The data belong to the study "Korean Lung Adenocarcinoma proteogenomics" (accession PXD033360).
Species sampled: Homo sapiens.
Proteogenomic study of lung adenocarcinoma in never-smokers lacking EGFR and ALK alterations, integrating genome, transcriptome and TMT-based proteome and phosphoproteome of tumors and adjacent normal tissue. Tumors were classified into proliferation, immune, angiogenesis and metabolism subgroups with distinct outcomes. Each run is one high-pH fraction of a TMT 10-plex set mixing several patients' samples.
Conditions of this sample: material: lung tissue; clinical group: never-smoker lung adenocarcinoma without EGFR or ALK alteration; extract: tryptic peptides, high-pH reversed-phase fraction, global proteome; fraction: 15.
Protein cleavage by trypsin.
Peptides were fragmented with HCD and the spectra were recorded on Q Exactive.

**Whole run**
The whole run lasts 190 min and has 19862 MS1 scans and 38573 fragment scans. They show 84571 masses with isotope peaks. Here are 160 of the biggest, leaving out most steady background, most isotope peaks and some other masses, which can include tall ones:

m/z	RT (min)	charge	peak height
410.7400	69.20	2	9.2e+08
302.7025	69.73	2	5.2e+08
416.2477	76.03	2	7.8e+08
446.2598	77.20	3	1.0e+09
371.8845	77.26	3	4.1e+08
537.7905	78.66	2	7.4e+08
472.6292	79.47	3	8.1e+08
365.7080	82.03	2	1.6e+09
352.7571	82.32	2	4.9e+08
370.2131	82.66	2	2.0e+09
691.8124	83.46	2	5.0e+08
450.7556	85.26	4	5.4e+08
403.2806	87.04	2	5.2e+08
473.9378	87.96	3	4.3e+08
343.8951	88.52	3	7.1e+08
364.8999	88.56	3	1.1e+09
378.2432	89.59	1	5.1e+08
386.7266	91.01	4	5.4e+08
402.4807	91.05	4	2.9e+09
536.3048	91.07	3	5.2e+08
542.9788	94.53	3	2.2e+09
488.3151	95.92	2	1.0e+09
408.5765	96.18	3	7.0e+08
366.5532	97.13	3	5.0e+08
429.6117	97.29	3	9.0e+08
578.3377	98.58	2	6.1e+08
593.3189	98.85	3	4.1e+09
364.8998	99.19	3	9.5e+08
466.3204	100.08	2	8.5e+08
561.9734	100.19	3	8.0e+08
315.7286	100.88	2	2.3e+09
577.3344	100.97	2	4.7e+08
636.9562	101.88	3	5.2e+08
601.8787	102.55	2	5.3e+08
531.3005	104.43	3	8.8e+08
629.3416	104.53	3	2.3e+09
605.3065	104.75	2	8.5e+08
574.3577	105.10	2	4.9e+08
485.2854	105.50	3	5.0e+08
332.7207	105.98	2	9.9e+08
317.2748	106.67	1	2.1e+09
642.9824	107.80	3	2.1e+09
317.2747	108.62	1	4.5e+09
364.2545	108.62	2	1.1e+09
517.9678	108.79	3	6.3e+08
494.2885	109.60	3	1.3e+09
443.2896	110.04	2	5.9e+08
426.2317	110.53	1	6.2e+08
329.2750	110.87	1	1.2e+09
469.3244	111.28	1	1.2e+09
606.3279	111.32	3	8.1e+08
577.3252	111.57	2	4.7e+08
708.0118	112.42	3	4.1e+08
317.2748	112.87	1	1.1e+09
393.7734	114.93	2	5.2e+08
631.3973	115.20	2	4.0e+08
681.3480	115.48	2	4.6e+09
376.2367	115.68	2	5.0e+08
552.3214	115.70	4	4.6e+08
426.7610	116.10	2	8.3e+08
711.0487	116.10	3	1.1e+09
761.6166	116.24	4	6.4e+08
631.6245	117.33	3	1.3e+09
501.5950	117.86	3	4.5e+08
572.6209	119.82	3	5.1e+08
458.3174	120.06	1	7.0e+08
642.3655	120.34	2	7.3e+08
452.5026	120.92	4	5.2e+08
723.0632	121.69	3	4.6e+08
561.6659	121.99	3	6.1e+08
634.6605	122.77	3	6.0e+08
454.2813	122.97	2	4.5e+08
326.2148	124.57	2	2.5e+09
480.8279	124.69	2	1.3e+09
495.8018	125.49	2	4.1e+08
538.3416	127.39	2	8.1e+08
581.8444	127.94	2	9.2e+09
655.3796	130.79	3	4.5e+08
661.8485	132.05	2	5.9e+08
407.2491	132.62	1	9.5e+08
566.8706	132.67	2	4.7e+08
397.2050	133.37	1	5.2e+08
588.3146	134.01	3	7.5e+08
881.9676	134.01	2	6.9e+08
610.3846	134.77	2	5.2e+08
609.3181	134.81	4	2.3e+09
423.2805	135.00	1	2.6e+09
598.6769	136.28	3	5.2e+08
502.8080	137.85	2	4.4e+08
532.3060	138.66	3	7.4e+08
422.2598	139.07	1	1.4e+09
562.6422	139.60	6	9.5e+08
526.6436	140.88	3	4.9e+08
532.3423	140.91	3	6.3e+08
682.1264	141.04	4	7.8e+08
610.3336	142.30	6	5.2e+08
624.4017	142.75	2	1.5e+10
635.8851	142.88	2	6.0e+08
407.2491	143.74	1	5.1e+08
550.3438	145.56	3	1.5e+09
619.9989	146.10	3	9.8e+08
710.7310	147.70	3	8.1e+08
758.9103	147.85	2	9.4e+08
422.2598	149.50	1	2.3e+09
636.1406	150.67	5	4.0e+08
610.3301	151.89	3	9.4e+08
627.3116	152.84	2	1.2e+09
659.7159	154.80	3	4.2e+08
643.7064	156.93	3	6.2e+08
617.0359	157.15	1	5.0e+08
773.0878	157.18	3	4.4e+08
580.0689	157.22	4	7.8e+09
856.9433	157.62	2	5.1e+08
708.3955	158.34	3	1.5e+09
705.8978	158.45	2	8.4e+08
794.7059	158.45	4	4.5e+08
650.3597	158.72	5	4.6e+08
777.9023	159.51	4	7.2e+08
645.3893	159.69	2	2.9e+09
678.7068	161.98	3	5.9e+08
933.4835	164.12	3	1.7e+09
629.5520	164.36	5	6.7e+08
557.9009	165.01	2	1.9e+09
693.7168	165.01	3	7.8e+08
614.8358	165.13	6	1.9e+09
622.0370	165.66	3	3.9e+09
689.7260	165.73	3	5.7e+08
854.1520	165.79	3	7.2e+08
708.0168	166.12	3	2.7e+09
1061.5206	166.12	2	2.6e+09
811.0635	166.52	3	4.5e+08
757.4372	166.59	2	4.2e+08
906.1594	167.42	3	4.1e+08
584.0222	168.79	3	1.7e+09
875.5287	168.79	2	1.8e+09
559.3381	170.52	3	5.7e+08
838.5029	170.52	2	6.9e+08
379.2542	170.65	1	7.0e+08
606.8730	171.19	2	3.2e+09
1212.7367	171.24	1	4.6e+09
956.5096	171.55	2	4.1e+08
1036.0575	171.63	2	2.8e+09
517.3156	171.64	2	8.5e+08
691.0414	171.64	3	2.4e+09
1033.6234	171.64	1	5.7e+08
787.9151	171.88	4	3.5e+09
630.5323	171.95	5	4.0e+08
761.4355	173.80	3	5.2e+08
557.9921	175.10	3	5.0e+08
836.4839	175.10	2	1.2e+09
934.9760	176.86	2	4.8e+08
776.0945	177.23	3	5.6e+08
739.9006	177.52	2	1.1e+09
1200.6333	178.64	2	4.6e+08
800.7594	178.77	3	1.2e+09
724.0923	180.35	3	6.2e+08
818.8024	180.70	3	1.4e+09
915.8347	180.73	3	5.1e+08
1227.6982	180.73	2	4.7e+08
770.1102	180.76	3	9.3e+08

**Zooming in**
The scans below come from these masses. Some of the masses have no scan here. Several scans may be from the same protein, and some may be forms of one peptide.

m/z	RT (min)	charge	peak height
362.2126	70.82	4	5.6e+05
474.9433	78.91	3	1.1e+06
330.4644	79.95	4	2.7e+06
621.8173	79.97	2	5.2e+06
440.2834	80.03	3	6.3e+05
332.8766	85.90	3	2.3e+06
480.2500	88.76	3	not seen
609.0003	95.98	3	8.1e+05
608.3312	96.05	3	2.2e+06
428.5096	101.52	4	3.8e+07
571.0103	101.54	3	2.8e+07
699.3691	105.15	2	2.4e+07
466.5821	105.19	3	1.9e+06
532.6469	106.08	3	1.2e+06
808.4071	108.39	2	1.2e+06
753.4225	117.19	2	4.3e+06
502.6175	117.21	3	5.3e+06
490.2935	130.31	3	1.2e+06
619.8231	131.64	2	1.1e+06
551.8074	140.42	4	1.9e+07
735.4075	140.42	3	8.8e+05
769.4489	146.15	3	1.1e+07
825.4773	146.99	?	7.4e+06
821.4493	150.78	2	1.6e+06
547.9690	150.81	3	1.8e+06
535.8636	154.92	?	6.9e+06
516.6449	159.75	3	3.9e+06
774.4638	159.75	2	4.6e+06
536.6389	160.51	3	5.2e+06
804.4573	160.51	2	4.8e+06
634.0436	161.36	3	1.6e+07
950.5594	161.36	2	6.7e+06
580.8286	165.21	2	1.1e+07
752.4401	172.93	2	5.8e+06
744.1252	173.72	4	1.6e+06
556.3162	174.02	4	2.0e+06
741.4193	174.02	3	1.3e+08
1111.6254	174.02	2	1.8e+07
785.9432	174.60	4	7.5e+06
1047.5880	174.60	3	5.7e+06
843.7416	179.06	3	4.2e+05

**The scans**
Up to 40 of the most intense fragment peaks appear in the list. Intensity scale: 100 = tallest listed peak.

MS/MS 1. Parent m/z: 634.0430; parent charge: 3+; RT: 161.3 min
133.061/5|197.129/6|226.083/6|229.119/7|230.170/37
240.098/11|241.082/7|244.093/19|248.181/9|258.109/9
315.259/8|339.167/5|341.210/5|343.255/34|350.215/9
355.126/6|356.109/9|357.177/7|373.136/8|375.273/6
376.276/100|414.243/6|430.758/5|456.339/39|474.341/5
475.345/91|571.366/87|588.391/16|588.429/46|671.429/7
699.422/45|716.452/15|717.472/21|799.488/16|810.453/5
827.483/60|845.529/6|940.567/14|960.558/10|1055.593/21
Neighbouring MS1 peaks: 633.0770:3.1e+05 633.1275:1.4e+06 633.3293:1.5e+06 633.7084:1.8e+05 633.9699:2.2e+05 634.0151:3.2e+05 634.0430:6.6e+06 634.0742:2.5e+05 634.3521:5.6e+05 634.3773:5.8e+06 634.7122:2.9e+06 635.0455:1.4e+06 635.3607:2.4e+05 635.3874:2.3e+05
Putative peptide: [+229.1629]-LLDQQLDQELVK[+229.1629]
Posterior probability: 99%
Assignments:
  229.12 internal-LD
  230.17 cleaved tag
  240.10 internal-QE-H2O
  244.09 internal-DQ
  258.11 internal-QE
  315.26 a1
  343.26 b1
  355.13 internal-DQE-H2O
  357.18 internal-LDQ
  373.14 internal-DQE
  376.28 y1
  456.34 b2
  475.35 y2
  571.37 b3
  588.43 y3
  671.43 a4
  699.42 b4
  717.47 y4
  799.49 a5
  810.45 b5-NH3
  827.48 b5
  845.53 y5
  940.57 b6
  960.56 y6
  1055.59 b7

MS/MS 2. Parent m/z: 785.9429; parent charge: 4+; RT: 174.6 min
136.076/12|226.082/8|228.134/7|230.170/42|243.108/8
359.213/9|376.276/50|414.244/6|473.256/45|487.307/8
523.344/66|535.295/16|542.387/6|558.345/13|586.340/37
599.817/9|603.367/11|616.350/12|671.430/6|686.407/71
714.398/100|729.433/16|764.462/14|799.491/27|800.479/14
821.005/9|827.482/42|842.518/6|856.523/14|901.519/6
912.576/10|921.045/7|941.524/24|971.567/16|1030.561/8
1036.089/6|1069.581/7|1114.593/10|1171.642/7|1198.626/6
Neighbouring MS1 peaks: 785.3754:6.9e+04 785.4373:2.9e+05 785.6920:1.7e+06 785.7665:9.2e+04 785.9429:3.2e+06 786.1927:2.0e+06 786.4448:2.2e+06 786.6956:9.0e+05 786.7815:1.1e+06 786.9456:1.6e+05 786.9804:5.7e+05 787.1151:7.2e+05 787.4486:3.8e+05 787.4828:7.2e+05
Putative peptide: [+229.1629]-ENLQLNQETEAIK[+229.1629]EELLYFK[+229.1629] as its M+1 isotope
Posterior probability: 99%
Assignments:
  136.08 imm. Y
  228.13 internal-NL
  230.17 cleaved tag
  243.11 internal-NQ
  359.21 b1
  376.28 y1
  473.26 b2
  487.31 internal-K[+229.1629]E
  523.34 y2
  542.39 internal-AIK[+229.1629]
  558.35 a3
  586.34 b3
  616.35 internal-K[+229.1629]EE
  671.43 internal-EAIK[+229.1629]
  686.41 y3
  714.40 b4
  729.43 internal-IK[+229.1629]EE
  764.46 y8 2+
  799.49 y4
  821.01 y9 2+
  827.48 b5
  856.52 y10 2+
  912.58 y5
  921.05 y11 2+
  941.52 b6
  971.57 y12 2+
  1036.09 y13 2+
  1069.58 b7
  1114.59 b15 2+
  1198.63 b8

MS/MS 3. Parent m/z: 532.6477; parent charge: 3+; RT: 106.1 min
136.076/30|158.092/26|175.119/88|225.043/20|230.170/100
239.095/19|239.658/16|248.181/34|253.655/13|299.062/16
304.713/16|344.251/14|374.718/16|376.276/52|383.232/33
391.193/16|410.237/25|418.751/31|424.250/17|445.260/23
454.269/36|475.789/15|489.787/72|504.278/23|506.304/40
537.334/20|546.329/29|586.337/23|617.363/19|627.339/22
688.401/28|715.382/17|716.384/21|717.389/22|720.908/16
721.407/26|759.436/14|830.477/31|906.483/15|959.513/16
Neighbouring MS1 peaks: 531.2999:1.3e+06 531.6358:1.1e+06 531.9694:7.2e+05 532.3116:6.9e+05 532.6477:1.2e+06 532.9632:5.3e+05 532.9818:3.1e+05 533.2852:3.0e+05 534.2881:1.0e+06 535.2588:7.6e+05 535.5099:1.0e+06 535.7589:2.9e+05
Putative peptide: [+229.1629]-RHLEAAALLSER as its M+1 isotope
Posterior probability: 99%
Assignments:
  158.09 y1-NH3
  175.12 y1
  230.17 cleaved tag
  253.66 b2-NH3 2+
  374.72 b4-NH3 2+
  383.23 b4 2+
  391.19 y3
  410.24 b5-NH3 2+
  418.75 b5 2+
  445.26 b6-H2O 2+
  454.27 b6 2+
  489.79 b7 2+
  504.28 y4
  506.30 b2-NH3
  546.33 b8 2+
  617.36 y5
  688.40 y6
  759.44 y7
  830.48 y8
  959.51 y9

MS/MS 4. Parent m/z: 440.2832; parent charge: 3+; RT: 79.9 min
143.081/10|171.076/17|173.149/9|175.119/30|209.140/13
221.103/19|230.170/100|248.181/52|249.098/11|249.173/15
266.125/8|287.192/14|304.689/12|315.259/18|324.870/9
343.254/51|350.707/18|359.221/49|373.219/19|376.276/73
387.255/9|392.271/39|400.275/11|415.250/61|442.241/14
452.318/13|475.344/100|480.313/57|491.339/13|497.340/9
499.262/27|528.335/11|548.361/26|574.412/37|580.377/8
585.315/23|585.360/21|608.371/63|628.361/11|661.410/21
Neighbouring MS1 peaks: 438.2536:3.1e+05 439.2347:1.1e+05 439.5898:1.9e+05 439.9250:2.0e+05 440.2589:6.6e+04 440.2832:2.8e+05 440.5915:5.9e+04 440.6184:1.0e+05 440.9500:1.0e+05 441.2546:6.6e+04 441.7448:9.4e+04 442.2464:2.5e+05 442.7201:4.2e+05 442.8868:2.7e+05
Putative peptide: [+229.1629]-LHQHVVK[+229.1629]
Posterior probability: 98%
Assignments:
  230.17 cleaved tag
  266.13 internal-HQ
  304.69 b3 2+
  315.26 a1
  343.25 b1
  373.22 b4 2+
  376.28 y1
  452.32 a2
  475.34 y2
  480.31 b2
  574.41 y3
  580.38 a3
  608.37 b3

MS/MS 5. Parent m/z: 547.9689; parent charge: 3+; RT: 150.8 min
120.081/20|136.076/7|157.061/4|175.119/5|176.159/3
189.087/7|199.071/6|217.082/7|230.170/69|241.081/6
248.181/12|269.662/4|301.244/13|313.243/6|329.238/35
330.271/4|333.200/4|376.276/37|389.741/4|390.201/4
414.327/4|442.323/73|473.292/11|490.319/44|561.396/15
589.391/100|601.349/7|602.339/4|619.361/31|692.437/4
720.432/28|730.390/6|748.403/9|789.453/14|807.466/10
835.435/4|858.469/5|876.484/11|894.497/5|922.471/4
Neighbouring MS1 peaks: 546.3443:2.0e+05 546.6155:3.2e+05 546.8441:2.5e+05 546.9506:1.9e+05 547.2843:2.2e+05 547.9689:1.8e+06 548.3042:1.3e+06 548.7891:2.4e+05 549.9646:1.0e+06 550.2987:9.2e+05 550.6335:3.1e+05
Putative peptide: [+229.1629]-VLFMSSEENK[+229.1629]
Posterior probability: 99%
Assignments:
  120.08 imm. F
  189.09 internal-SE-CO
  199.07 internal-SE-H2O
  217.08 internal-SE
  230.17 cleaved tag
  301.24 a1
  329.24 b1
  376.28 y1
  414.33 a2
  442.32 b2
  473.29 y2-NH3
  490.32 y2
  561.40 a3
  589.39 b3
  601.35 y3-H2O
  602.34 y3-NH3
  619.36 y3
  692.44 a4
  720.43 b4
  730.39 y4-H2O
  748.40 y4
  789.45 b5-H2O
  807.47 b5
  835.44 y5
  876.48 b6-H2O
  894.50 b6
  922.47 y6

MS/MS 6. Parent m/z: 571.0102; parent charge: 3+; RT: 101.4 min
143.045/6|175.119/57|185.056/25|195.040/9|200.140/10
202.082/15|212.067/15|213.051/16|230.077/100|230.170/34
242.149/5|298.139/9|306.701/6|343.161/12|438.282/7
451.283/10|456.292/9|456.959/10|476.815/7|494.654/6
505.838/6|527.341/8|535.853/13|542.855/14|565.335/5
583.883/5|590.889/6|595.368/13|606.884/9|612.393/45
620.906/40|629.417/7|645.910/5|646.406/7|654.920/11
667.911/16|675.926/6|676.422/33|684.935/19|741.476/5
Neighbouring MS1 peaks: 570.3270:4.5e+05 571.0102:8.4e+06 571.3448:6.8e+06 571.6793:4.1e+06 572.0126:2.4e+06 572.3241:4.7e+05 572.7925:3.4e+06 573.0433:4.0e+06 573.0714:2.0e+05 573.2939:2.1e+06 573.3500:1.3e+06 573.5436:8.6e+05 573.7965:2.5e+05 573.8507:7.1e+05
Putative peptide: DNIQGITK[+229.1629]PAIRR
Posterior probability: 99%
Assignments:
  175.12 y1
  202.08 a2
  212.07 b2-H2O
  213.05 b2-NH3
  230.08 b2
  230.17 cleaved tag
  242.15 internal-IQ
  306.70 y5 2+
  343.16 b3
  438.28 internal-PAIR
  456.96 y10 3+
  476.82 y6-NH3 2+
  494.65 y11 3+
  527.34 y7-NH3 2+
  535.85 y7 2+
  565.34 prec-NH3 3+
  583.88 y8-NH3 2+
  595.37 y5-NH3
  612.39 y5
  620.91 y9 2+
  629.42 internal-GITK[+229.1629]
  675.93 y10-H2O 2+
  676.42 y10-NH3 2+
  684.94 y10 2+
  741.48 y11 2+

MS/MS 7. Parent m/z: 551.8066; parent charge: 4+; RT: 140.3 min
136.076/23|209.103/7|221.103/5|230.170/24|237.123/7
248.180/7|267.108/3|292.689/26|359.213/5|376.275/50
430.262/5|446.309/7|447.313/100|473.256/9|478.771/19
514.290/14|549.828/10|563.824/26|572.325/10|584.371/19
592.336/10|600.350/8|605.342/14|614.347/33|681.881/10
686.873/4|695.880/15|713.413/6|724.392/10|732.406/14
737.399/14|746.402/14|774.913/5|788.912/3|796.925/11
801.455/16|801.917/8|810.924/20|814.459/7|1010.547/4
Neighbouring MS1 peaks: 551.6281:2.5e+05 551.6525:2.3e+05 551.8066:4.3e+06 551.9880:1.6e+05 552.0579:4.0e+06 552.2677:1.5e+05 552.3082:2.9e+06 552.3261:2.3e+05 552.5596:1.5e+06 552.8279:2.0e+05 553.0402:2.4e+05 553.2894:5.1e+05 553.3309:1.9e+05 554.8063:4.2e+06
Putative peptide: [+229.1629]-ENVIRDAVTYTEHAK[+229.1629]
Posterior probability: 99%
Assignments:
  136.08 imm. Y
  209.10 internal-HA
  230.17 cleaved tag
  267.11 internal-EH
  292.69 y3 2+
  359.21 b1
  376.28 y1
  447.31 y2
  473.26 b2
  478.77 b6 2+
  514.29 b7 2+
  563.82 b8 2+
  572.33 b3
  584.37 y3
  605.34 b9-H2O 2+
  614.35 b9 2+
  686.87 b10-H2O 2+
  695.88 b10 2+
  713.41 y4
  737.40 b11-H2O 2+
  746.40 b11 2+
  801.92 b12-H2O 2+
  810.92 b12 2+
  814.46 y5
  1010.55 b7-NH3

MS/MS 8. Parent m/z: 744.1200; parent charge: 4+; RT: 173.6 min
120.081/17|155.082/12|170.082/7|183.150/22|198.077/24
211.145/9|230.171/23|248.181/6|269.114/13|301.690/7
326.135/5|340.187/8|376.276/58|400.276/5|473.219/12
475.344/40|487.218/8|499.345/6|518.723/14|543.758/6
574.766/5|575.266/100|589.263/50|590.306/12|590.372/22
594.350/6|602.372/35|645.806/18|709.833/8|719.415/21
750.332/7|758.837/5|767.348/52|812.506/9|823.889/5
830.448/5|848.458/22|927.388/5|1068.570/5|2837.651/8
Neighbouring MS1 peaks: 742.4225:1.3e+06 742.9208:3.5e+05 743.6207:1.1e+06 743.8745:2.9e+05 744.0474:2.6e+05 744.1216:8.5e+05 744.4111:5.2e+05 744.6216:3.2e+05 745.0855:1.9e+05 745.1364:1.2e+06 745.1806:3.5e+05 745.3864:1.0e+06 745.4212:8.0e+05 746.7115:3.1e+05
Putative peptide: [+229.1629]-ASSDC[+57.0215]C[+57.0215]M[+15.9949]ALLQDIFGPLEEDVK[+229.1629] as its M+1 isotope
Posterior probability: 85%
Other contenders: [+229.1629]-ASSDC[+57.0215]C[+57.0215]MALLQDIFGP[+15.9949]LEEDVK[+229.1629] as its M+1 isotope (5%)
Too few site-determining ions to place the modification firmly.
Assignments (first sequence):
  120.08 imm. F
  230.17 cleaved tag
  340.19 internal-PLE
  376.28 y1
  475.34 y2
  590.37 y3
  719.42 y4
  750.33 b5
  830.45 y5-H2O
  848.46 y5

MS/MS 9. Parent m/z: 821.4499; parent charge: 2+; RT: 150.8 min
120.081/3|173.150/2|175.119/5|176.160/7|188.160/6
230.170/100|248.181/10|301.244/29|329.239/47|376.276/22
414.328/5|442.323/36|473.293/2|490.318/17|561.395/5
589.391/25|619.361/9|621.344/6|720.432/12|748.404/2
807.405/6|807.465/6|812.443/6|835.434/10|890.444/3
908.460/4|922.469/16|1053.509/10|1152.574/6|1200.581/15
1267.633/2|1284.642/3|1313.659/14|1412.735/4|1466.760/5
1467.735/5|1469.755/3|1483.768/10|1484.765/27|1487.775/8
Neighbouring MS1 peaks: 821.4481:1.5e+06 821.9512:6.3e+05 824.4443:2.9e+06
Same neutral mass as scan 5, at another charge and at about the same time. Shared peaks include scan 5's b4, b5, y1, y2, y3, y4, y5 and y6.
Putative peptide: [+229.1629]-VLFMSSEENK[+229.1629]
Posterior probability: 99%
Assignments:
  120.08 imm. F
  230.17 cleaved tag
  301.24 a1
  329.24 b1
  376.28 y1
  414.33 a2
  442.32 b2
  473.29 y2-NH3
  490.32 y2
  561.40 a3
  589.39 b3
  619.36 y3
  720.43 b4
  748.40 y4
  807.47 b5
  812.44 prec-H2O 2+
  835.43 y5
  922.47 y6
  1053.51 y7
  1152.57 b8
  1200.58 y8
  1313.66 y9

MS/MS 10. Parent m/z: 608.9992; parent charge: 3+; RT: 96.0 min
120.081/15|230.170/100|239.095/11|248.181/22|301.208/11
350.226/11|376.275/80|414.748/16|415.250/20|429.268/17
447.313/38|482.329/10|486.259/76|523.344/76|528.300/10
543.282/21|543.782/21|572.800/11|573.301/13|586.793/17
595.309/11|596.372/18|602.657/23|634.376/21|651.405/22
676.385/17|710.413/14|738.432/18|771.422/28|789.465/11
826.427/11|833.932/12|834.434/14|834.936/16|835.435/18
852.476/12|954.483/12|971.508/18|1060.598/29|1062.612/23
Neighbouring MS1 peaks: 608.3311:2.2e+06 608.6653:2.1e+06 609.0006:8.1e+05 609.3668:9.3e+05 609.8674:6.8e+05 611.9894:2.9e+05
Putative peptide: [+229.1629]-RINNEDNSQFK[+229.1629] as its M+2 isotope
Posterior probability: 99%
Assignments:
  120.08 imm. F
  230.17 cleaved tag
  376.28 y1
  482.33 b2-NH3
  486.26 b6 2+
  523.34 y2
  543.28 b7 2+
  543.78 b7 2+ iso1
  586.79 b8 2+
  596.37 b3-NH3
  602.66 prec-NH3 3+
  634.38 y3-NH3
  651.41 y3
  710.41 b4-NH3
  738.43 y4
  852.48 y5
  954.48 b6-NH3
  971.51 b6

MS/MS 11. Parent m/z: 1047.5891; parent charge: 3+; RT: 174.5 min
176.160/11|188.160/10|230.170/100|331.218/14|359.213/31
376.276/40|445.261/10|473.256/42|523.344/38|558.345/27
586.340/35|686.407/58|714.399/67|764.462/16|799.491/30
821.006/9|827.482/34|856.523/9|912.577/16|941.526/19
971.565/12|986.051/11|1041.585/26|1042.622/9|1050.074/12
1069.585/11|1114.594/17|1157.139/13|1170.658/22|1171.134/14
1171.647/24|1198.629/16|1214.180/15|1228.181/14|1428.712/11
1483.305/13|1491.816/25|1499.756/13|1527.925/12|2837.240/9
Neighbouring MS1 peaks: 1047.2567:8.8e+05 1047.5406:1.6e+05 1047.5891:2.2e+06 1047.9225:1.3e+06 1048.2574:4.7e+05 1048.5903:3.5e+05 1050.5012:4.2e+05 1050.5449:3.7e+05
Putative peptide: [+229.1629]-ENLQLNQETEAIK[+229.1629]EELLYFK[+229.1629] as its M+1 isotope
Posterior probability: 99%
Assignments:
  230.17 cleaved tag
  331.22 a1
  359.21 b1
  376.28 y1
  445.26 a2
  473.26 b2
  523.34 y2
  558.35 a3
  586.34 b3
  686.41 y3
  714.40 b4
  764.46 y8 2+
  799.49 y4
  821.01 y9 2+
  827.48 b5
  856.52 y10 2+
  912.58 y5
  941.53 b6
  971.57 y12 2+
  1041.59 prec-NH3 3+
  1050.07 b14 2+
  1069.59 b7
  1114.59 b15 2+
  1157.14 y15 2+
  1170.66 y7
  1171.13 b16 2+
  1198.63 b8
  1428.71 b10
  1499.76 b11
  1527.93 y8

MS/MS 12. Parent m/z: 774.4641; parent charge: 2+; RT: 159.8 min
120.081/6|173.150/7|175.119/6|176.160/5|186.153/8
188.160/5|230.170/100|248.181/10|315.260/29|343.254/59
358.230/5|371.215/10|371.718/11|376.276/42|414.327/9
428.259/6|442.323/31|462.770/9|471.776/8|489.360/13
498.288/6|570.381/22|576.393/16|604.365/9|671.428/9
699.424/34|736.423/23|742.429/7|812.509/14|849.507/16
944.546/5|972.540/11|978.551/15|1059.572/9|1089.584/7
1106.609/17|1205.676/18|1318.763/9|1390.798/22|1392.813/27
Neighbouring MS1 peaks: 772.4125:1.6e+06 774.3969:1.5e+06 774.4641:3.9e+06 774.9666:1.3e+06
Putative peptide: [+229.1629]-LVQELC[+57.0215]SLK[+229.1629]
Posterior probability: 99%
Assignments:
  230.17 cleaved tag
  315.26 a1
  343.25 b1
  376.28 y1
  414.33 a2
  442.32 b2
  489.36 y2
  570.38 b3
  576.39 y3
  671.43 a4
  699.42 b4
  736.42 y4
  812.51 b5
  849.51 y5
  944.55 a6
  972.54 b6
  978.55 y6
  1059.57 b7
  1089.58 y7-NH3
  1106.61 y7
  1205.68 y8

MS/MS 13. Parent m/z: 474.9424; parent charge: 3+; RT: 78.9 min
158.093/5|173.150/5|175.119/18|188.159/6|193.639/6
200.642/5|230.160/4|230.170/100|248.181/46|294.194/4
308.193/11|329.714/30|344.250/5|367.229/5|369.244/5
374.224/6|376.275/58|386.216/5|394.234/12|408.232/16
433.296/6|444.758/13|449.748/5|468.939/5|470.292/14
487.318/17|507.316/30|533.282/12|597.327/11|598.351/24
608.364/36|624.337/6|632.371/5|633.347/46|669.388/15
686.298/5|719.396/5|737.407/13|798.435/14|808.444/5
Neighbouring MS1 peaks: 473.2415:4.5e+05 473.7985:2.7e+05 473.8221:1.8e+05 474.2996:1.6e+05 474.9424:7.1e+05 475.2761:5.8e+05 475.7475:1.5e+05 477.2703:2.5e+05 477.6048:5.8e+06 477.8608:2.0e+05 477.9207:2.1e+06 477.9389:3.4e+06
Putative peptide: [+229.1629]-RTQAETMK[+229.1629]
Posterior probability: 99%
Assignments:
  193.64 b1 2+
  230.17 cleaved tag
  308.19 b3 2+
  376.28 y1
  408.23 b5 2+
  449.75 b6-H2O 2+
  468.94 prec-H2O 3+
  470.29 b2-NH3
  487.32 b2
  507.32 y2
  598.35 b3-NH3
  608.36 y3
  669.39 b4-NH3
  719.40 y4-H2O
  737.41 y4
  798.44 b5-NH3
  808.44 y5

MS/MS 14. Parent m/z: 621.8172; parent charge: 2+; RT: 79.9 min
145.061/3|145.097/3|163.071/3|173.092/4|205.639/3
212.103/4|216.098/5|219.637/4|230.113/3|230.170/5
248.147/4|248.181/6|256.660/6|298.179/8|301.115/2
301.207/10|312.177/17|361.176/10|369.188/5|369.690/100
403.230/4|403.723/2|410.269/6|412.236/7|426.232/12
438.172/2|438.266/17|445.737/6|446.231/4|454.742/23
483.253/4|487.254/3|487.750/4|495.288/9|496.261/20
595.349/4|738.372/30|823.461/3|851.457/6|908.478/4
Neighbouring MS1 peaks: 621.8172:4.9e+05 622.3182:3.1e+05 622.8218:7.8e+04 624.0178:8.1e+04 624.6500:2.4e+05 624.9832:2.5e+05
Putative peptide: [+229.1629]-AHGQDLGTAGS
Posterior probability: 99%
Assignments:
  145.06 y2-H2O
  145.10 internal-TA-CO
  163.07 y2
  173.09 internal-TA
  212.10 internal-GTA-H2O
  216.10 y3-H2O
  230.11 internal-GTA
  230.17 cleaved tag
  301.12 internal-GQD
  301.21 b1
  361.18 b5-NH3 2+
  369.69 b5 2+
  410.27 a2
  426.23 b6 2+
  438.17 internal-HGQD
  438.27 b2
  445.74 b7-H2O 2+
  446.23 b7-NH3 2+
  454.74 b7 2+
  487.25 y6-H2O
  495.29 b3
  496.26 b8-H2O 2+
  738.37 b5
  823.46 a6
  851.46 b6
  908.48 b7

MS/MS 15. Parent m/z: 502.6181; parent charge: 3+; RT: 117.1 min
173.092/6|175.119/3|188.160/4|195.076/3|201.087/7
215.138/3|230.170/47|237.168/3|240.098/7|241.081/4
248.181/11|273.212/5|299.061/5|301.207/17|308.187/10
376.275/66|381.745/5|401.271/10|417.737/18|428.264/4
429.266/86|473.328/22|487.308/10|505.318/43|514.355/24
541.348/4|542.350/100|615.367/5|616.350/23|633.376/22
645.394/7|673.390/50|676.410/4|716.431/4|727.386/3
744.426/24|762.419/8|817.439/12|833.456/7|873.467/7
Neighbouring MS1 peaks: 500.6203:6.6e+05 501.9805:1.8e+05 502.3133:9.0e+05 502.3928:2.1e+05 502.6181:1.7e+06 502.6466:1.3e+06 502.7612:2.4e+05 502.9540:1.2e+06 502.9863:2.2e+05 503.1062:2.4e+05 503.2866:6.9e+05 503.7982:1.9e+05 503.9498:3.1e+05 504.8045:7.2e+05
Putative peptide: [+229.1629]-AQLMAEQEK[+229.1629]
Posterior probability: 99%
Assignments:
  173.09 internal-AE-CO
  201.09 internal-AE
  230.17 cleaved tag
  273.21 a1
  301.21 b1
  308.19 y3-H2O 2+
  376.28 y1
  401.27 a2
  429.27 b2
  487.31 y2-H2O
  505.32 y2
  514.36 a3
  542.35 b3
  615.37 y3-H2O
  616.35 y3-NH3
  633.38 y3
  645.39 a4
  673.39 b4
  716.43 a5
  744.43 b5
  762.42 y4
  833.46 y5
  873.47 b6

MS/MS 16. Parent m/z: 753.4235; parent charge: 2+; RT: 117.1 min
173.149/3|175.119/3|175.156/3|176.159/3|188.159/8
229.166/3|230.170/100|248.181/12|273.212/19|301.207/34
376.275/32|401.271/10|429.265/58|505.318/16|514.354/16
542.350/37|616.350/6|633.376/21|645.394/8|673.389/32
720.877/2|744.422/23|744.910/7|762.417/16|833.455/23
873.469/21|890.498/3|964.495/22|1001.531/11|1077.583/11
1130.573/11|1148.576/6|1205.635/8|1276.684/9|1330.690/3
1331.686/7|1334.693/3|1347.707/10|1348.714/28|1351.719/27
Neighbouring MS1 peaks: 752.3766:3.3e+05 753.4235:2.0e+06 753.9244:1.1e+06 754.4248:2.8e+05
Same neutral mass as scan 15, at another charge and at about the same time. Recurring here: scan 15's b4, b5, b6, y1, y2, y3, y4 and y5.
Putative peptide: [+229.1629]-AQLMAEQEK[+229.1629]
Posterior probability: 99%
Assignments:
  230.17 cleaved tag
  273.21 a1
  301.21 b1
  376.28 y1
  401.27 a2
  429.27 b2
  505.32 y2
  514.35 a3
  542.35 b3
  616.35 y3-NH3
  633.38 y3
  645.39 a4
  673.39 b4
  744.42 b5
  744.91 prec-NH3 2+
  762.42 y4
  833.46 y5
  873.47 b6
  964.50 y6
  1001.53 b7
  1077.58 y7
  1130.57 b8
  1205.64 y8

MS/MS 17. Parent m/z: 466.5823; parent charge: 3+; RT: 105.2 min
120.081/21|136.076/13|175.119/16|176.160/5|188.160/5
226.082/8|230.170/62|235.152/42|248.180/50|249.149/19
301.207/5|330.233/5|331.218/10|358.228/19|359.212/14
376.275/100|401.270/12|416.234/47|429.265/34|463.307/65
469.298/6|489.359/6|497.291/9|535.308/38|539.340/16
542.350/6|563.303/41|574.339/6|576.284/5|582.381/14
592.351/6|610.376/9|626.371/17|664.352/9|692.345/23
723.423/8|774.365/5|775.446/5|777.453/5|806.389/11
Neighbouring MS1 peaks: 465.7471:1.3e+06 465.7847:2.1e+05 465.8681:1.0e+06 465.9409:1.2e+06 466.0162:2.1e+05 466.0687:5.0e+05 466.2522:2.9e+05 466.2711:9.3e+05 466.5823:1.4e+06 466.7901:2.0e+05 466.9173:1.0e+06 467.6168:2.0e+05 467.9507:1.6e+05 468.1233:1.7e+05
Putative peptide: [+229.1629]-EGFENESK[+229.1629]
Posterior probability: 99%
Assignments:
  120.08 imm. F
  230.17 cleaved tag
  331.22 a1
  359.21 b1
  376.28 y1
  416.23 b2
  463.31 y2
  535.31 a3
  563.30 b3
  574.34 y3-H2O
  592.35 y3
  664.35 a4
  692.35 b4
  806.39 b5

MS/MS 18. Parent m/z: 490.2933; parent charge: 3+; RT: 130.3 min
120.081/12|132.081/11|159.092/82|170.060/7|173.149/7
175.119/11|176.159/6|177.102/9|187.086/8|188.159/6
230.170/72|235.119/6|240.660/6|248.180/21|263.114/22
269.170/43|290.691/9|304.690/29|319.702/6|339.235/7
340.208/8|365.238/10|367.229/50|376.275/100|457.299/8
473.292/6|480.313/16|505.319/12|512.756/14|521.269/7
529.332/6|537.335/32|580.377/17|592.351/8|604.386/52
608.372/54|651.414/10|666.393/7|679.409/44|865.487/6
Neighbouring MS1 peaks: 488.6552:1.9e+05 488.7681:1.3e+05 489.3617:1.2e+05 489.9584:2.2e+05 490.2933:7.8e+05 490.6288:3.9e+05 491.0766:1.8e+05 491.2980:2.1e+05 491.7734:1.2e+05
Putative peptide: [+229.1629]-HLGAAWIDK[+229.1629]
Posterior probability: 99%
Assignments:
  159.09 imm. W
  230.17 cleaved tag
  240.66 b2 2+
  269.17 b3 2+
  304.69 b4 2+
  339.24 a1
  340.21 b5 2+
  367.23 b1
  376.28 y1
  473.29 y2-H2O
  480.31 b2
  537.34 b3
  580.38 a4
  604.39 y3
  608.37 b4
  651.41 a5
  679.41 b5
  865.49 b6

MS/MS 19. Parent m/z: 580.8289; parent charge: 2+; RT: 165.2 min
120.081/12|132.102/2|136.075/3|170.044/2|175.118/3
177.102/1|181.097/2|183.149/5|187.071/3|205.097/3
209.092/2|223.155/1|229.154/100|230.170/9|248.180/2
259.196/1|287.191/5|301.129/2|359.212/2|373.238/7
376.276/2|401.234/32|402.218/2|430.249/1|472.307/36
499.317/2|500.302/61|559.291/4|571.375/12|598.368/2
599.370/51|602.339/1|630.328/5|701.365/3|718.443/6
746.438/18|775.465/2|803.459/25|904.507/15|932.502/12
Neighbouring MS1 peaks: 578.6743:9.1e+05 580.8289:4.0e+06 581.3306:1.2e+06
Putative peptide: [+229.1629]-GNVVFGEPI
Posterior probability: 99%
Assignments:
  120.08 imm. F
  132.10 y1
  177.10 internal-FG-CO
  187.07 internal-GE
  205.10 internal-FG
  229.15 y2
  230.17 cleaved tag
  259.20 a1
  287.19 b1
  373.24 a2
  401.23 b2
  472.31 a3
  500.30 b3
  571.38 a4
  599.37 b4
  718.44 a5
  746.44 b5
  775.47 a6
  803.46 b6
  904.51 a7
  932.50 b7

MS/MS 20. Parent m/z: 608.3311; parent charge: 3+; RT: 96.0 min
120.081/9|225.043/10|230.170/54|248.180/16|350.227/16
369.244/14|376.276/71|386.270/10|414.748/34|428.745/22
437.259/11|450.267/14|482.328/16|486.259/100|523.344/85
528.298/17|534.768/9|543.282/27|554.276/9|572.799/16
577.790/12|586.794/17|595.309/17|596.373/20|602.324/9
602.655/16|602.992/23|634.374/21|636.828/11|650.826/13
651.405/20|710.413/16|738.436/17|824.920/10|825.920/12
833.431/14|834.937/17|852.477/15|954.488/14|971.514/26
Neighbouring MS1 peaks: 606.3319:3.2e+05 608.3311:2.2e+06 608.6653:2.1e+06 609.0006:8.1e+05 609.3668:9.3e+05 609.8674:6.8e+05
Putative peptide: [+229.1629]-RINNEDNSQFK[+229.1629]
Posterior probability: 99%
Assignments:
  120.08 imm. F
  230.17 cleaved tag
  376.28 y1
  386.27 b1
  428.75 b5 2+
  482.33 b2-NH3
  486.26 b6 2+
  523.34 y2
  534.77 b7-NH3 2+
  543.28 b7 2+
  577.79 b8-H2O 2+
  586.79 b8 2+
  596.37 b3-NH3
  602.32 prec-H2O 3+
  602.66 prec-NH3 3+
  602.99 prec-NH3 3+ iso1
  634.37 y3-NH3
  650.83 b9 2+
  651.41 y3
  710.41 b4-NH3
  738.44 y4
  852.48 y5
  954.49 b6-NH3
  971.51 b6

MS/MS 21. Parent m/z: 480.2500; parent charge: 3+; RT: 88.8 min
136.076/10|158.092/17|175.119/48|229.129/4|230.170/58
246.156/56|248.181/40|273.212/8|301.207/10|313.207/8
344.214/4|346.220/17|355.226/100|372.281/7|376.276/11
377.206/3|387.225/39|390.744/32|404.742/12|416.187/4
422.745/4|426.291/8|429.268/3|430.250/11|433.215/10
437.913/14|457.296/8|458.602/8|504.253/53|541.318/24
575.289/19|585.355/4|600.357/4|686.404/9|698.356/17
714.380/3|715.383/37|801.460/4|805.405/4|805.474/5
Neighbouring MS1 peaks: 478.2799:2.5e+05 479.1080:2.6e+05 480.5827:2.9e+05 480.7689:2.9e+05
Putative peptide: no peptide assigned

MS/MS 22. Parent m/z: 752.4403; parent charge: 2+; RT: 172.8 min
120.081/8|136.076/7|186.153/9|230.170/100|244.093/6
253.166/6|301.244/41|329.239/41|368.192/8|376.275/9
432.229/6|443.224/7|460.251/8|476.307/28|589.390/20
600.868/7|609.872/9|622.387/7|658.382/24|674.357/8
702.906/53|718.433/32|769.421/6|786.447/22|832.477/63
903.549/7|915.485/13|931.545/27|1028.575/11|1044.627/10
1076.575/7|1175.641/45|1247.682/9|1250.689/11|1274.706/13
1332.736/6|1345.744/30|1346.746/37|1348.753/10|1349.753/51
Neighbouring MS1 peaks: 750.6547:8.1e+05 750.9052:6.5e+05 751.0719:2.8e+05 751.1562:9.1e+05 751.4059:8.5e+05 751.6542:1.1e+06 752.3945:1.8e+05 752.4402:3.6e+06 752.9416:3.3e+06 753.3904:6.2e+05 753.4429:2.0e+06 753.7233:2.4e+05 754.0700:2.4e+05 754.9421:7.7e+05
Putative peptide: [+229.1629]-VFLENVIRDAV
Posterior probability: 99%
Assignments:
  120.08 imm. F
  230.17 cleaved tag
  244.09 internal-EN
  301.24 a1
  329.24 b1
  443.22 y4-NH3
  460.25 y4
  476.31 b2
  589.39 b3
  600.87 b8 2+
  658.38 b9 2+
  718.43 b4
  769.42 y7-NH3
  786.45 y7
  832.48 b5
  903.55 a6
  915.49 y8
  931.55 b6
  1028.58 y9
  1044.63 b7
  1175.64 y10

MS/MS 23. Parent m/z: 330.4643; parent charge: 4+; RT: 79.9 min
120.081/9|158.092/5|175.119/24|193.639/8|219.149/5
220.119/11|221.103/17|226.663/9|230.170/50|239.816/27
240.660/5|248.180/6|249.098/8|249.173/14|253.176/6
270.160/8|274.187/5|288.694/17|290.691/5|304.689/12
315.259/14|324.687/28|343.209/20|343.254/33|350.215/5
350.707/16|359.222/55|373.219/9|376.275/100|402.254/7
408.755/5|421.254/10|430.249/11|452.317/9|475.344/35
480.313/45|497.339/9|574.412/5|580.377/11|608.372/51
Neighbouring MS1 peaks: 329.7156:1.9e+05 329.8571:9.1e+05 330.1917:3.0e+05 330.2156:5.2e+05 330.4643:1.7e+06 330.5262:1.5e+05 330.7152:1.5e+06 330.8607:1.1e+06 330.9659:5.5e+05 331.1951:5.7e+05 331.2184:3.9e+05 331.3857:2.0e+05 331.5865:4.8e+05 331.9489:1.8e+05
Same neutral mass as scan 4, at another charge and at about the same time. Recurring here: that scan's b1, b2, b3, b3 2+, b4 2+, y1, y2 and y3.
Putative peptide: [+229.1629]-LHQHVVK[+229.1629]
Posterior probability: 99%
Assignments:
  230.17 cleaved tag
  240.66 b2 2+
  304.69 b3 2+
  315.26 a1
  343.25 b1
  373.22 b4 2+
  376.28 y1
  452.32 a2
  475.34 y2
  480.31 b2
  574.41 y3
  580.38 a3
  608.37 b3

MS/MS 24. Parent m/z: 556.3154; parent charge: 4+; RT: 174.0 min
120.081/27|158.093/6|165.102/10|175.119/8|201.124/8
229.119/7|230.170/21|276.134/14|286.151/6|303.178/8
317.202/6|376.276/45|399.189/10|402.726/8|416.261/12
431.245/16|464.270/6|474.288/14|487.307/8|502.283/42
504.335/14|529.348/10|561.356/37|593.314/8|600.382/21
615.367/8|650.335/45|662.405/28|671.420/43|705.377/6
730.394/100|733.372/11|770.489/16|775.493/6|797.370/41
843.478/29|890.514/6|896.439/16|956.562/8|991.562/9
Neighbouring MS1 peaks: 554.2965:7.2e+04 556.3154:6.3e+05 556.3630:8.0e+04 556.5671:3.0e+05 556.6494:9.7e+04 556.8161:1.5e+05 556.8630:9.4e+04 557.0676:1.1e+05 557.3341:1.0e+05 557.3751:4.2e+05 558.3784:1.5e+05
Putative peptide: [+229.1629]-SNALDIIFQTDLTGQK[+229.1629]
Posterior probability: 99%
Assignments:
  120.08 imm. F
  201.12 internal-LD-CO
  229.12 internal-LD
  230.17 cleaved tag
  276.13 internal-FQ
  317.20 b1
  376.28 y1
  431.25 b2
  474.29 a3
  487.31 y2-NH3
  502.28 b3
  504.34 y2
  561.36 y3
  615.37 b4
  662.41 y4
  730.39 b5
  775.49 y5
  843.48 b6
  890.51 y6
  956.56 b7
  991.56 y7

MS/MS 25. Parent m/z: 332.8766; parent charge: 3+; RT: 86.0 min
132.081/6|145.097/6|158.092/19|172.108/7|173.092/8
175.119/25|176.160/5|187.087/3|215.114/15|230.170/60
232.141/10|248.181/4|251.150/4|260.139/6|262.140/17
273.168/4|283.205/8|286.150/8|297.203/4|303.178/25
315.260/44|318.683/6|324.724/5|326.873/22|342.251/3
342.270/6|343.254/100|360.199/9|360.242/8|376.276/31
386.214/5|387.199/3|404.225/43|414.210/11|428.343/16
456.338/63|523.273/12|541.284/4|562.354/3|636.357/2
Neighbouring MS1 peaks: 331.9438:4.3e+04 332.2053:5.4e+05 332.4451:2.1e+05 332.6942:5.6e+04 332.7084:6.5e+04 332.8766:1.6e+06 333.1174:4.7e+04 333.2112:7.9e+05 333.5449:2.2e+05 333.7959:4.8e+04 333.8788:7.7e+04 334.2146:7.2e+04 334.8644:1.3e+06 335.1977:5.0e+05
Putative peptide: [+229.1629]-LLHTAGR
Posterior probability: 50%
Other contenders: [+229.1629]-IIHTAGR (50%)
The sequence fits with Ile and with Leu.
Assignments (first sequence):
  145.10 internal-TA-CO
  158.09 y1-NH3
  173.09 internal-TA
  175.12 y1
  215.11 y2-NH3
  230.17 cleaved tag
  232.14 y2
  251.15 internal-LH
  262.14 y5-H2O 2+
  286.15 y3-NH3
  297.20 b3 2+
  303.18 y3
  315.26 a1
  318.68 y6-H2O 2+
  326.87 prec-H2O 3+
  343.25 b1
  386.21 y4-H2O
  387.20 y4-NH3
  404.23 y4
  428.34 a2
  456.34 b2
  523.27 y5-H2O
  541.28 y5
  636.36 y6-H2O

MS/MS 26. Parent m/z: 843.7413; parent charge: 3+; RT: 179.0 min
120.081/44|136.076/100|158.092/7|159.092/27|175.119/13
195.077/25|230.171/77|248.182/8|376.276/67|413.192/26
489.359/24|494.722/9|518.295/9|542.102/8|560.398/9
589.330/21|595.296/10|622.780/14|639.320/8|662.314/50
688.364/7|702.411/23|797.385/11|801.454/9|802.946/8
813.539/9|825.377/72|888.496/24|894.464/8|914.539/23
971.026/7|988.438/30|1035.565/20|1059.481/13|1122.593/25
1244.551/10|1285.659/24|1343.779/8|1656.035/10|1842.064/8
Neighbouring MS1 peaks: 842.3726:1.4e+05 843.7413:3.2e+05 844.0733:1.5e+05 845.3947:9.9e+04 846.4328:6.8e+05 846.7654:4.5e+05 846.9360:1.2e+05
Putative peptide: [+229.1629]-GTC[+57.0215]NYYANAYSFWLATIER
Posterior probability: 99%
Assignments:
  120.08 imm. F
  136.08 imm. Y
  158.09 y1-NH3
  159.09 imm. W
  175.12 y1
  230.17 cleaved tag
  518.30 y4
  589.33 y5
  662.31 b4
  702.41 y6
  797.39 a5
  825.38 b5
  888.50 y7
  988.44 b6
  1035.57 y8
  1059.48 b7
  1122.59 y9
  1244.55 b9
  1285.66 y10

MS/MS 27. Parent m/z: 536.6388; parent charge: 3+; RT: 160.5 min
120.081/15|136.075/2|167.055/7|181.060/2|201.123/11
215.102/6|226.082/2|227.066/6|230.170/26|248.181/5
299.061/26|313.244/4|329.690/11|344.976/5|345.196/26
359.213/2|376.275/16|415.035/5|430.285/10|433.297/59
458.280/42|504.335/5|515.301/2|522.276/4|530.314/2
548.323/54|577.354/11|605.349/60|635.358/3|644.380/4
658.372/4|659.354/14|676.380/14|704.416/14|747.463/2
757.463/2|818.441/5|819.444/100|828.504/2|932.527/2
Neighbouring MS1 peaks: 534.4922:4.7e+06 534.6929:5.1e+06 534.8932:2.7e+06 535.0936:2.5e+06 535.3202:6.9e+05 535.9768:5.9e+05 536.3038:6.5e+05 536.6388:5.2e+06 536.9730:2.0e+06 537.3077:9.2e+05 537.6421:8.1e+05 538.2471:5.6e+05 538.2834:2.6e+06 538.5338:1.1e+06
Putative peptide: [+229.1629]-DLFVDIQDGK[+229.1629]
Posterior probability: 99%
Assignments:
  120.08 imm. F
  215.10 internal-VD
  230.17 cleaved tag
  329.69 y4-H2O 2+
  345.20 b1
  376.28 y1
  430.29 a2
  433.30 y2
  458.28 b2
  530.31 y3-H2O
  548.32 y3
  577.35 a3
  605.35 b3
  658.37 y4-H2O
  659.35 y4-NH3
  676.38 y4
  704.42 b4
  819.44 b5
  932.53 b6
Probable second peptide in the scan: [+229.1629]-TAIELAYLGAK[+229.1629] (3+), giving y3 504.34, b4 644.38, b5 757.46, b6 828.50

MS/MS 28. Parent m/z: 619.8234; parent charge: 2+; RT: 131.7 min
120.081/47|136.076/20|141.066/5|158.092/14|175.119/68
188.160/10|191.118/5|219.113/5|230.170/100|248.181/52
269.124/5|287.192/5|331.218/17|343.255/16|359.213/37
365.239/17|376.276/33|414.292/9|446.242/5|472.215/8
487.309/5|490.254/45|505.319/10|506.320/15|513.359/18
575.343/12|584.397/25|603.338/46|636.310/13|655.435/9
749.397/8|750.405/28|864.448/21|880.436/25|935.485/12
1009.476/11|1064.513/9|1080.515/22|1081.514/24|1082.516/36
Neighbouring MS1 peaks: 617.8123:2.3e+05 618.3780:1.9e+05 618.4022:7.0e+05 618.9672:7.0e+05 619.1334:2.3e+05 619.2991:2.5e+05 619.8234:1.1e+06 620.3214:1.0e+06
Putative peptide: [+229.1629]-EMIFNAER
Posterior probability: 99%
Assignments:
  120.08 imm. F
  158.09 y1-NH3
  175.12 y1
  230.17 cleaved tag
  331.22 a1
  359.21 b1
  446.24 internal-IFNA
  472.22 y4-NH3
  490.25 b2
  575.34 a3
  603.34 b3
  636.31 y5
  749.40 y6
  750.41 b4
  864.45 b5
  880.44 y7
  935.49 b6

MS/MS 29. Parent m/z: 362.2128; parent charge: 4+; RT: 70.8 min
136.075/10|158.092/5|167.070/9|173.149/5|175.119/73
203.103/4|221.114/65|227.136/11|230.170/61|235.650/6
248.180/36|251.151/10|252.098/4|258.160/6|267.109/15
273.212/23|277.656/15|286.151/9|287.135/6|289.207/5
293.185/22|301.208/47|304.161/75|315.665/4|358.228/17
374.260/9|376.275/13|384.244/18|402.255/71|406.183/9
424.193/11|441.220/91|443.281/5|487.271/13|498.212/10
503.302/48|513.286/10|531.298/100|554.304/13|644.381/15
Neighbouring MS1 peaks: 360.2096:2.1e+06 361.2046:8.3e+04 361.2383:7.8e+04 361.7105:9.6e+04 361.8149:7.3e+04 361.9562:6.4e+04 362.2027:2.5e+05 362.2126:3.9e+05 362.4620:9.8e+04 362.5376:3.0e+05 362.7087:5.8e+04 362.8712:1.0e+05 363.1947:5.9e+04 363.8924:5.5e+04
Putative peptide: [+229.1629]-K[+229.1629]MSSIHER
Posterior probability: 85%
Other contenders: anything else (15%)
Assignments:
  158.09 y1-NH3
  175.12 y1
  221.11 y3 2+
  230.17 cleaved tag
  251.15 internal-IH
  267.11 internal-HE
  277.66 y4 2+
  286.15 y2-H2O
  287.14 y2-NH3
  304.16 y2
  424.19 y3-NH3
  441.22 y3
  554.30 y4

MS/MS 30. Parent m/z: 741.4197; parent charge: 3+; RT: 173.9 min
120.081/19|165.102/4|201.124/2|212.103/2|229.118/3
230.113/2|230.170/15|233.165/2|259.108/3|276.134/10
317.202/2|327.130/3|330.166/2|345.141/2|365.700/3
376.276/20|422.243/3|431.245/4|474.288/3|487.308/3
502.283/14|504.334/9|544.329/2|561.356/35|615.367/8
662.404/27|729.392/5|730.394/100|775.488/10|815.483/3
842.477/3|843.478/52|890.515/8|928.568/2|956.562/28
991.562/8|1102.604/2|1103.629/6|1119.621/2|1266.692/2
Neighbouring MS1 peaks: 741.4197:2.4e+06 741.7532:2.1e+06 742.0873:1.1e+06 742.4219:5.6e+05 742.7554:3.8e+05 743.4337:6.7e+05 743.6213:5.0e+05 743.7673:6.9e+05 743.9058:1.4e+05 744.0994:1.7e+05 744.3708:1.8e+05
Same neutral mass as scan 24, at another charge and at about the same time. Recurring here: that scan's b7, y1, y2, y3, y4, y5, y6 and y7.
Putative peptide: [+229.1629]-SNALDIIFQTDLTGQK[+229.1629]
Posterior probability: 99%
Assignments:
  120.08 imm. F
  201.12 internal-LD-CO
  212.10 internal-QT-H2O
  229.12 internal-LD
  230.11 internal-QT
  230.17 cleaved tag
  276.13 internal-FQ
  317.20 b1
  327.13 internal-QTD-H2O
  330.17 internal-TDL
  345.14 internal-QTD
  376.28 y1
  431.25 b2
  474.29 a3
  487.31 y2-NH3
  502.28 b3
  504.33 y2
  544.33 y3-NH3
  561.36 y3
  615.37 b4
  662.40 y4
  730.39 b5
  775.49 y5
  815.48 a6
  843.48 b6
  890.52 y6
  928.57 a7
  956.56 b7
  991.56 y7
  1102.60 y8-NH3
  1103.63 b8
  1119.62 y8
  1266.69 y9

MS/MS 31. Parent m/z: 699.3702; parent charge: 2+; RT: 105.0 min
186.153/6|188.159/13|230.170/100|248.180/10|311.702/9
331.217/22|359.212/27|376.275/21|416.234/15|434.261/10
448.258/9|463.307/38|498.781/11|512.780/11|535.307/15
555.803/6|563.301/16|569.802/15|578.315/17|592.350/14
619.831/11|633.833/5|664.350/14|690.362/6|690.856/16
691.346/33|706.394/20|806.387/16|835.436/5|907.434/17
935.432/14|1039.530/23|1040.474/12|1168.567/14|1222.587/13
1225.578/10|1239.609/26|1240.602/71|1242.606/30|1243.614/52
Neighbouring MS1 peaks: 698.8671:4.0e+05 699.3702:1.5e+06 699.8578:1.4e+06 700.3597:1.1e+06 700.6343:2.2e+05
The same neutral mass as scan 17, in a different charge state and at about the same time. Recurring here: that scan's b1, b2, b3, b5, y1, y2 and y3.
Putative peptide: [+229.1629]-EGFENESK[+229.1629]
Posterior probability: 99%
Assignments:
  230.17 cleaved tag
  331.22 a1
  359.21 b1
  376.28 y1
  416.23 b2
  463.31 y2
  535.31 a3
  563.30 b3
  592.35 y3
  690.36 prec-H2O 2+
  690.86 prec-NH3 2+
  706.39 y4
  806.39 b5
  835.44 y5
  907.43 a6
  935.43 b6
  1039.53 y7

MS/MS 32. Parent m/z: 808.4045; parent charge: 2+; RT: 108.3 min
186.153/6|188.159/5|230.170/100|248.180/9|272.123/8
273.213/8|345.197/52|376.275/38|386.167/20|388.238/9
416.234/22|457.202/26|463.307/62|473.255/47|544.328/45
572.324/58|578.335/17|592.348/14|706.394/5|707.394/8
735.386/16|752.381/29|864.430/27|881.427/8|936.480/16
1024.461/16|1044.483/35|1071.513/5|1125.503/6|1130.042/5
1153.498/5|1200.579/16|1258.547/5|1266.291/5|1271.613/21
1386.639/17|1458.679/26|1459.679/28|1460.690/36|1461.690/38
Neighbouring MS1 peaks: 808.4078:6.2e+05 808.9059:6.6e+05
Putative peptide: [+229.1629]-DAGVYEC[+57.0215]ESK[+229.1629]
Posterior probability: 99%
Assignments:
  230.17 cleaved tag
  345.20 b1
  376.28 y1
  388.24 a2
  416.23 b2
  463.31 y2
  473.26 b3
  544.33 a4
  572.32 b4
  592.35 y3
  707.39 a5
  735.39 b5
  752.38 y4
  864.43 b6
  881.43 y5
  1024.46 b7
  1044.48 y6
  1125.50 a8
  1153.50 b8
  1200.58 y8
  1271.61 y9

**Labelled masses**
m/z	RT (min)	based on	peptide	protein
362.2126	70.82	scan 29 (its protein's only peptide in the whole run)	[+229.1629]-K[+229.1629]MSSIHER	BIVM (rests on one peptide)
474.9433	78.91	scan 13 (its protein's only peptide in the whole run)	[+229.1629]-RTQAETMK[+229.1629]	GORAB (rests on one peptide)
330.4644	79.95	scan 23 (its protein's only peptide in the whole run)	[+229.1629]-LHQHVVK[+229.1629]	PIP4P2 (rests on one peptide)
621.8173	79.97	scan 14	[+229.1629]-AHGQDLGTAGS	COL4A1 (or a close relative)
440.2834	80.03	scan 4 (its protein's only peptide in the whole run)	[+229.1629]-LHQHVVK[+229.1629]	PIP4P2 (rests on one peptide)
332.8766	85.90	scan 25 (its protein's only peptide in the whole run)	[+229.1629]-LLHTAGR (I or L uncertain)	LDHD (or a close relative) (rests on one peptide)
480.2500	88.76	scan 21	unlabelled	-
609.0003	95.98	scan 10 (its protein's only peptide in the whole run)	[+229.1629]-RINNEDNSQFK[+229.1629] as its M+2 isotope	TLK1 (rests on one peptide)
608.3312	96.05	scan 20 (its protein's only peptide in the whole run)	[+229.1629]-RINNEDNSQFK[+229.1629]	TLK1 (rests on one peptide)
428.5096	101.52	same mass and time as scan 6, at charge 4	DNIQGITK[+229.1629]PAIRR	H4C1
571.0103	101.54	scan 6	DNIQGITK[+229.1629]PAIRR	H4C1
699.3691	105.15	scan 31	[+229.1629]-EGFENESK[+229.1629]	GBP2
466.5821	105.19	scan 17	[+229.1629]-EGFENESK[+229.1629]	GBP2
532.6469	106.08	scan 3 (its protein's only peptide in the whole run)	[+229.1629]-RHLEAAALLSER as its M+1 isotope	TRMT6 (rests on one peptide)
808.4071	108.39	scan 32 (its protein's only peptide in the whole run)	[+229.1629]-DAGVYEC[+57.0215]ESK[+229.1629]	VCAM1 (rests on one peptide)
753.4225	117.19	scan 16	[+229.1629]-AQLMAEQEK[+229.1629]	GBP2
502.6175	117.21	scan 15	[+229.1629]-AQLMAEQEK[+229.1629]	GBP2
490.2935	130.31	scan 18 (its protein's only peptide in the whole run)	[+229.1629]-HLGAAWIDK[+229.1629]	INTS11 (rests on one peptide)
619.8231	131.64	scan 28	[+229.1629]-EMIFNAER	APLP2
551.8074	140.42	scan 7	[+229.1629]-ENVIRDAVTYTEHAK[+229.1629]	H4C1
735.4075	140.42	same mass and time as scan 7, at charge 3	[+229.1629]-ENVIRDAVTYTEHAK[+229.1629]	H4C1
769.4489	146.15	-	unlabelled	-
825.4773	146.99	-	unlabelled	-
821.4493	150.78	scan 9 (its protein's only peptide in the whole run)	[+229.1629]-VLFMSSEENK[+229.1629]	C1GALT1 (rests on one peptide)
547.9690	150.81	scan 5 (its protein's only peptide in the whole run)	[+229.1629]-VLFMSSEENK[+229.1629]	C1GALT1 (rests on one peptide)
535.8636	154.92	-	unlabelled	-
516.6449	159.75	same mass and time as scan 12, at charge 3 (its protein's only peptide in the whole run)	[+229.1629]-LVQELC[+57.0215]SLK[+229.1629]	PRND (rests on one peptide)
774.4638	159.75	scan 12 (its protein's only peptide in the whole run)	[+229.1629]-LVQELC[+57.0215]SLK[+229.1629]	PRND (rests on one peptide)
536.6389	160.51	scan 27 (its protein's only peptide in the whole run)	[+229.1629]-DLFVDIQDGK[+229.1629]	CLMN (rests on one peptide)
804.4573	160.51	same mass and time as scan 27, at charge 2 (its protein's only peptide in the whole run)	[+229.1629]-DLFVDIQDGK[+229.1629]	CLMN (rests on one peptide)
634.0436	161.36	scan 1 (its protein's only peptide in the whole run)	[+229.1629]-LLDQQLDQELVK[+229.1629]	IVL (rests on one peptide)
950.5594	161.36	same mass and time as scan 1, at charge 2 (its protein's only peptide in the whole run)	[+229.1629]-LLDQQLDQELVK[+229.1629]	IVL (rests on one peptide)
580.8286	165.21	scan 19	[+229.1629]-GNVVFGEPI	DPYSL3 (or a close relative)
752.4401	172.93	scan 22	[+229.1629]-VFLENVIRDAV	H4C1
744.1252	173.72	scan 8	[+229.1629]-ASSDC[+57.0215]C[+57.0215]M[+15.9949]ALLQDIFGPLEEDVK[+229.1629] as its M+1 isotope (site uncertain)	GBP2
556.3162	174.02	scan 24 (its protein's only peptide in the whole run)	[+229.1629]-SNALDIIFQTDLTGQK[+229.1629]	C1S (rests on one peptide)
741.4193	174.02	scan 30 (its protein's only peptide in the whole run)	[+229.1629]-SNALDIIFQTDLTGQK[+229.1629]	C1S (rests on one peptide)
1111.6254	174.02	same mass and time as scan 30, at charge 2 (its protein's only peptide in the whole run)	[+229.1629]-SNALDIIFQTDLTGQK[+229.1629]	C1S (rests on one peptide)
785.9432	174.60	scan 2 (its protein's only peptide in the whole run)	[+229.1629]-ENLQLNQETEAIK[+229.1629]EELLYFK[+229.1629] as its M+1 isotope	PTER (rests on one peptide)
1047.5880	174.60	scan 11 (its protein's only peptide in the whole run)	[+229.1629]-ENLQLNQETEAIK[+229.1629]EELLYFK[+229.1629] as its M+1 isotope	PTER (rests on one peptide)
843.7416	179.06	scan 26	[+229.1629]-GTC[+57.0215]NYYANAYSFWLATIER	COL4A1

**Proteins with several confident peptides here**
- Scans 6, 7 and 22: 3 peptides of Histone H4 (H4C1, P62805). These scans cover residues 25-37 and 61-78 of its 103 residues.
- Scans 8, 15, 16, 17 and 31: 3 peptides of Guanylate-binding protein 2 (GBP2, P32456). These scans cover residues 400-421, 538-546 and 561-568 of its 591 residues.
- Scans 14 and 26: 2 peptides of Collagen alpha-1(IV) chain (COL4A1, P02462). These scans cover residues 1482-1492 and 1620-1638 of its 1669 residues. 1 of the peptides could also come from a close relative.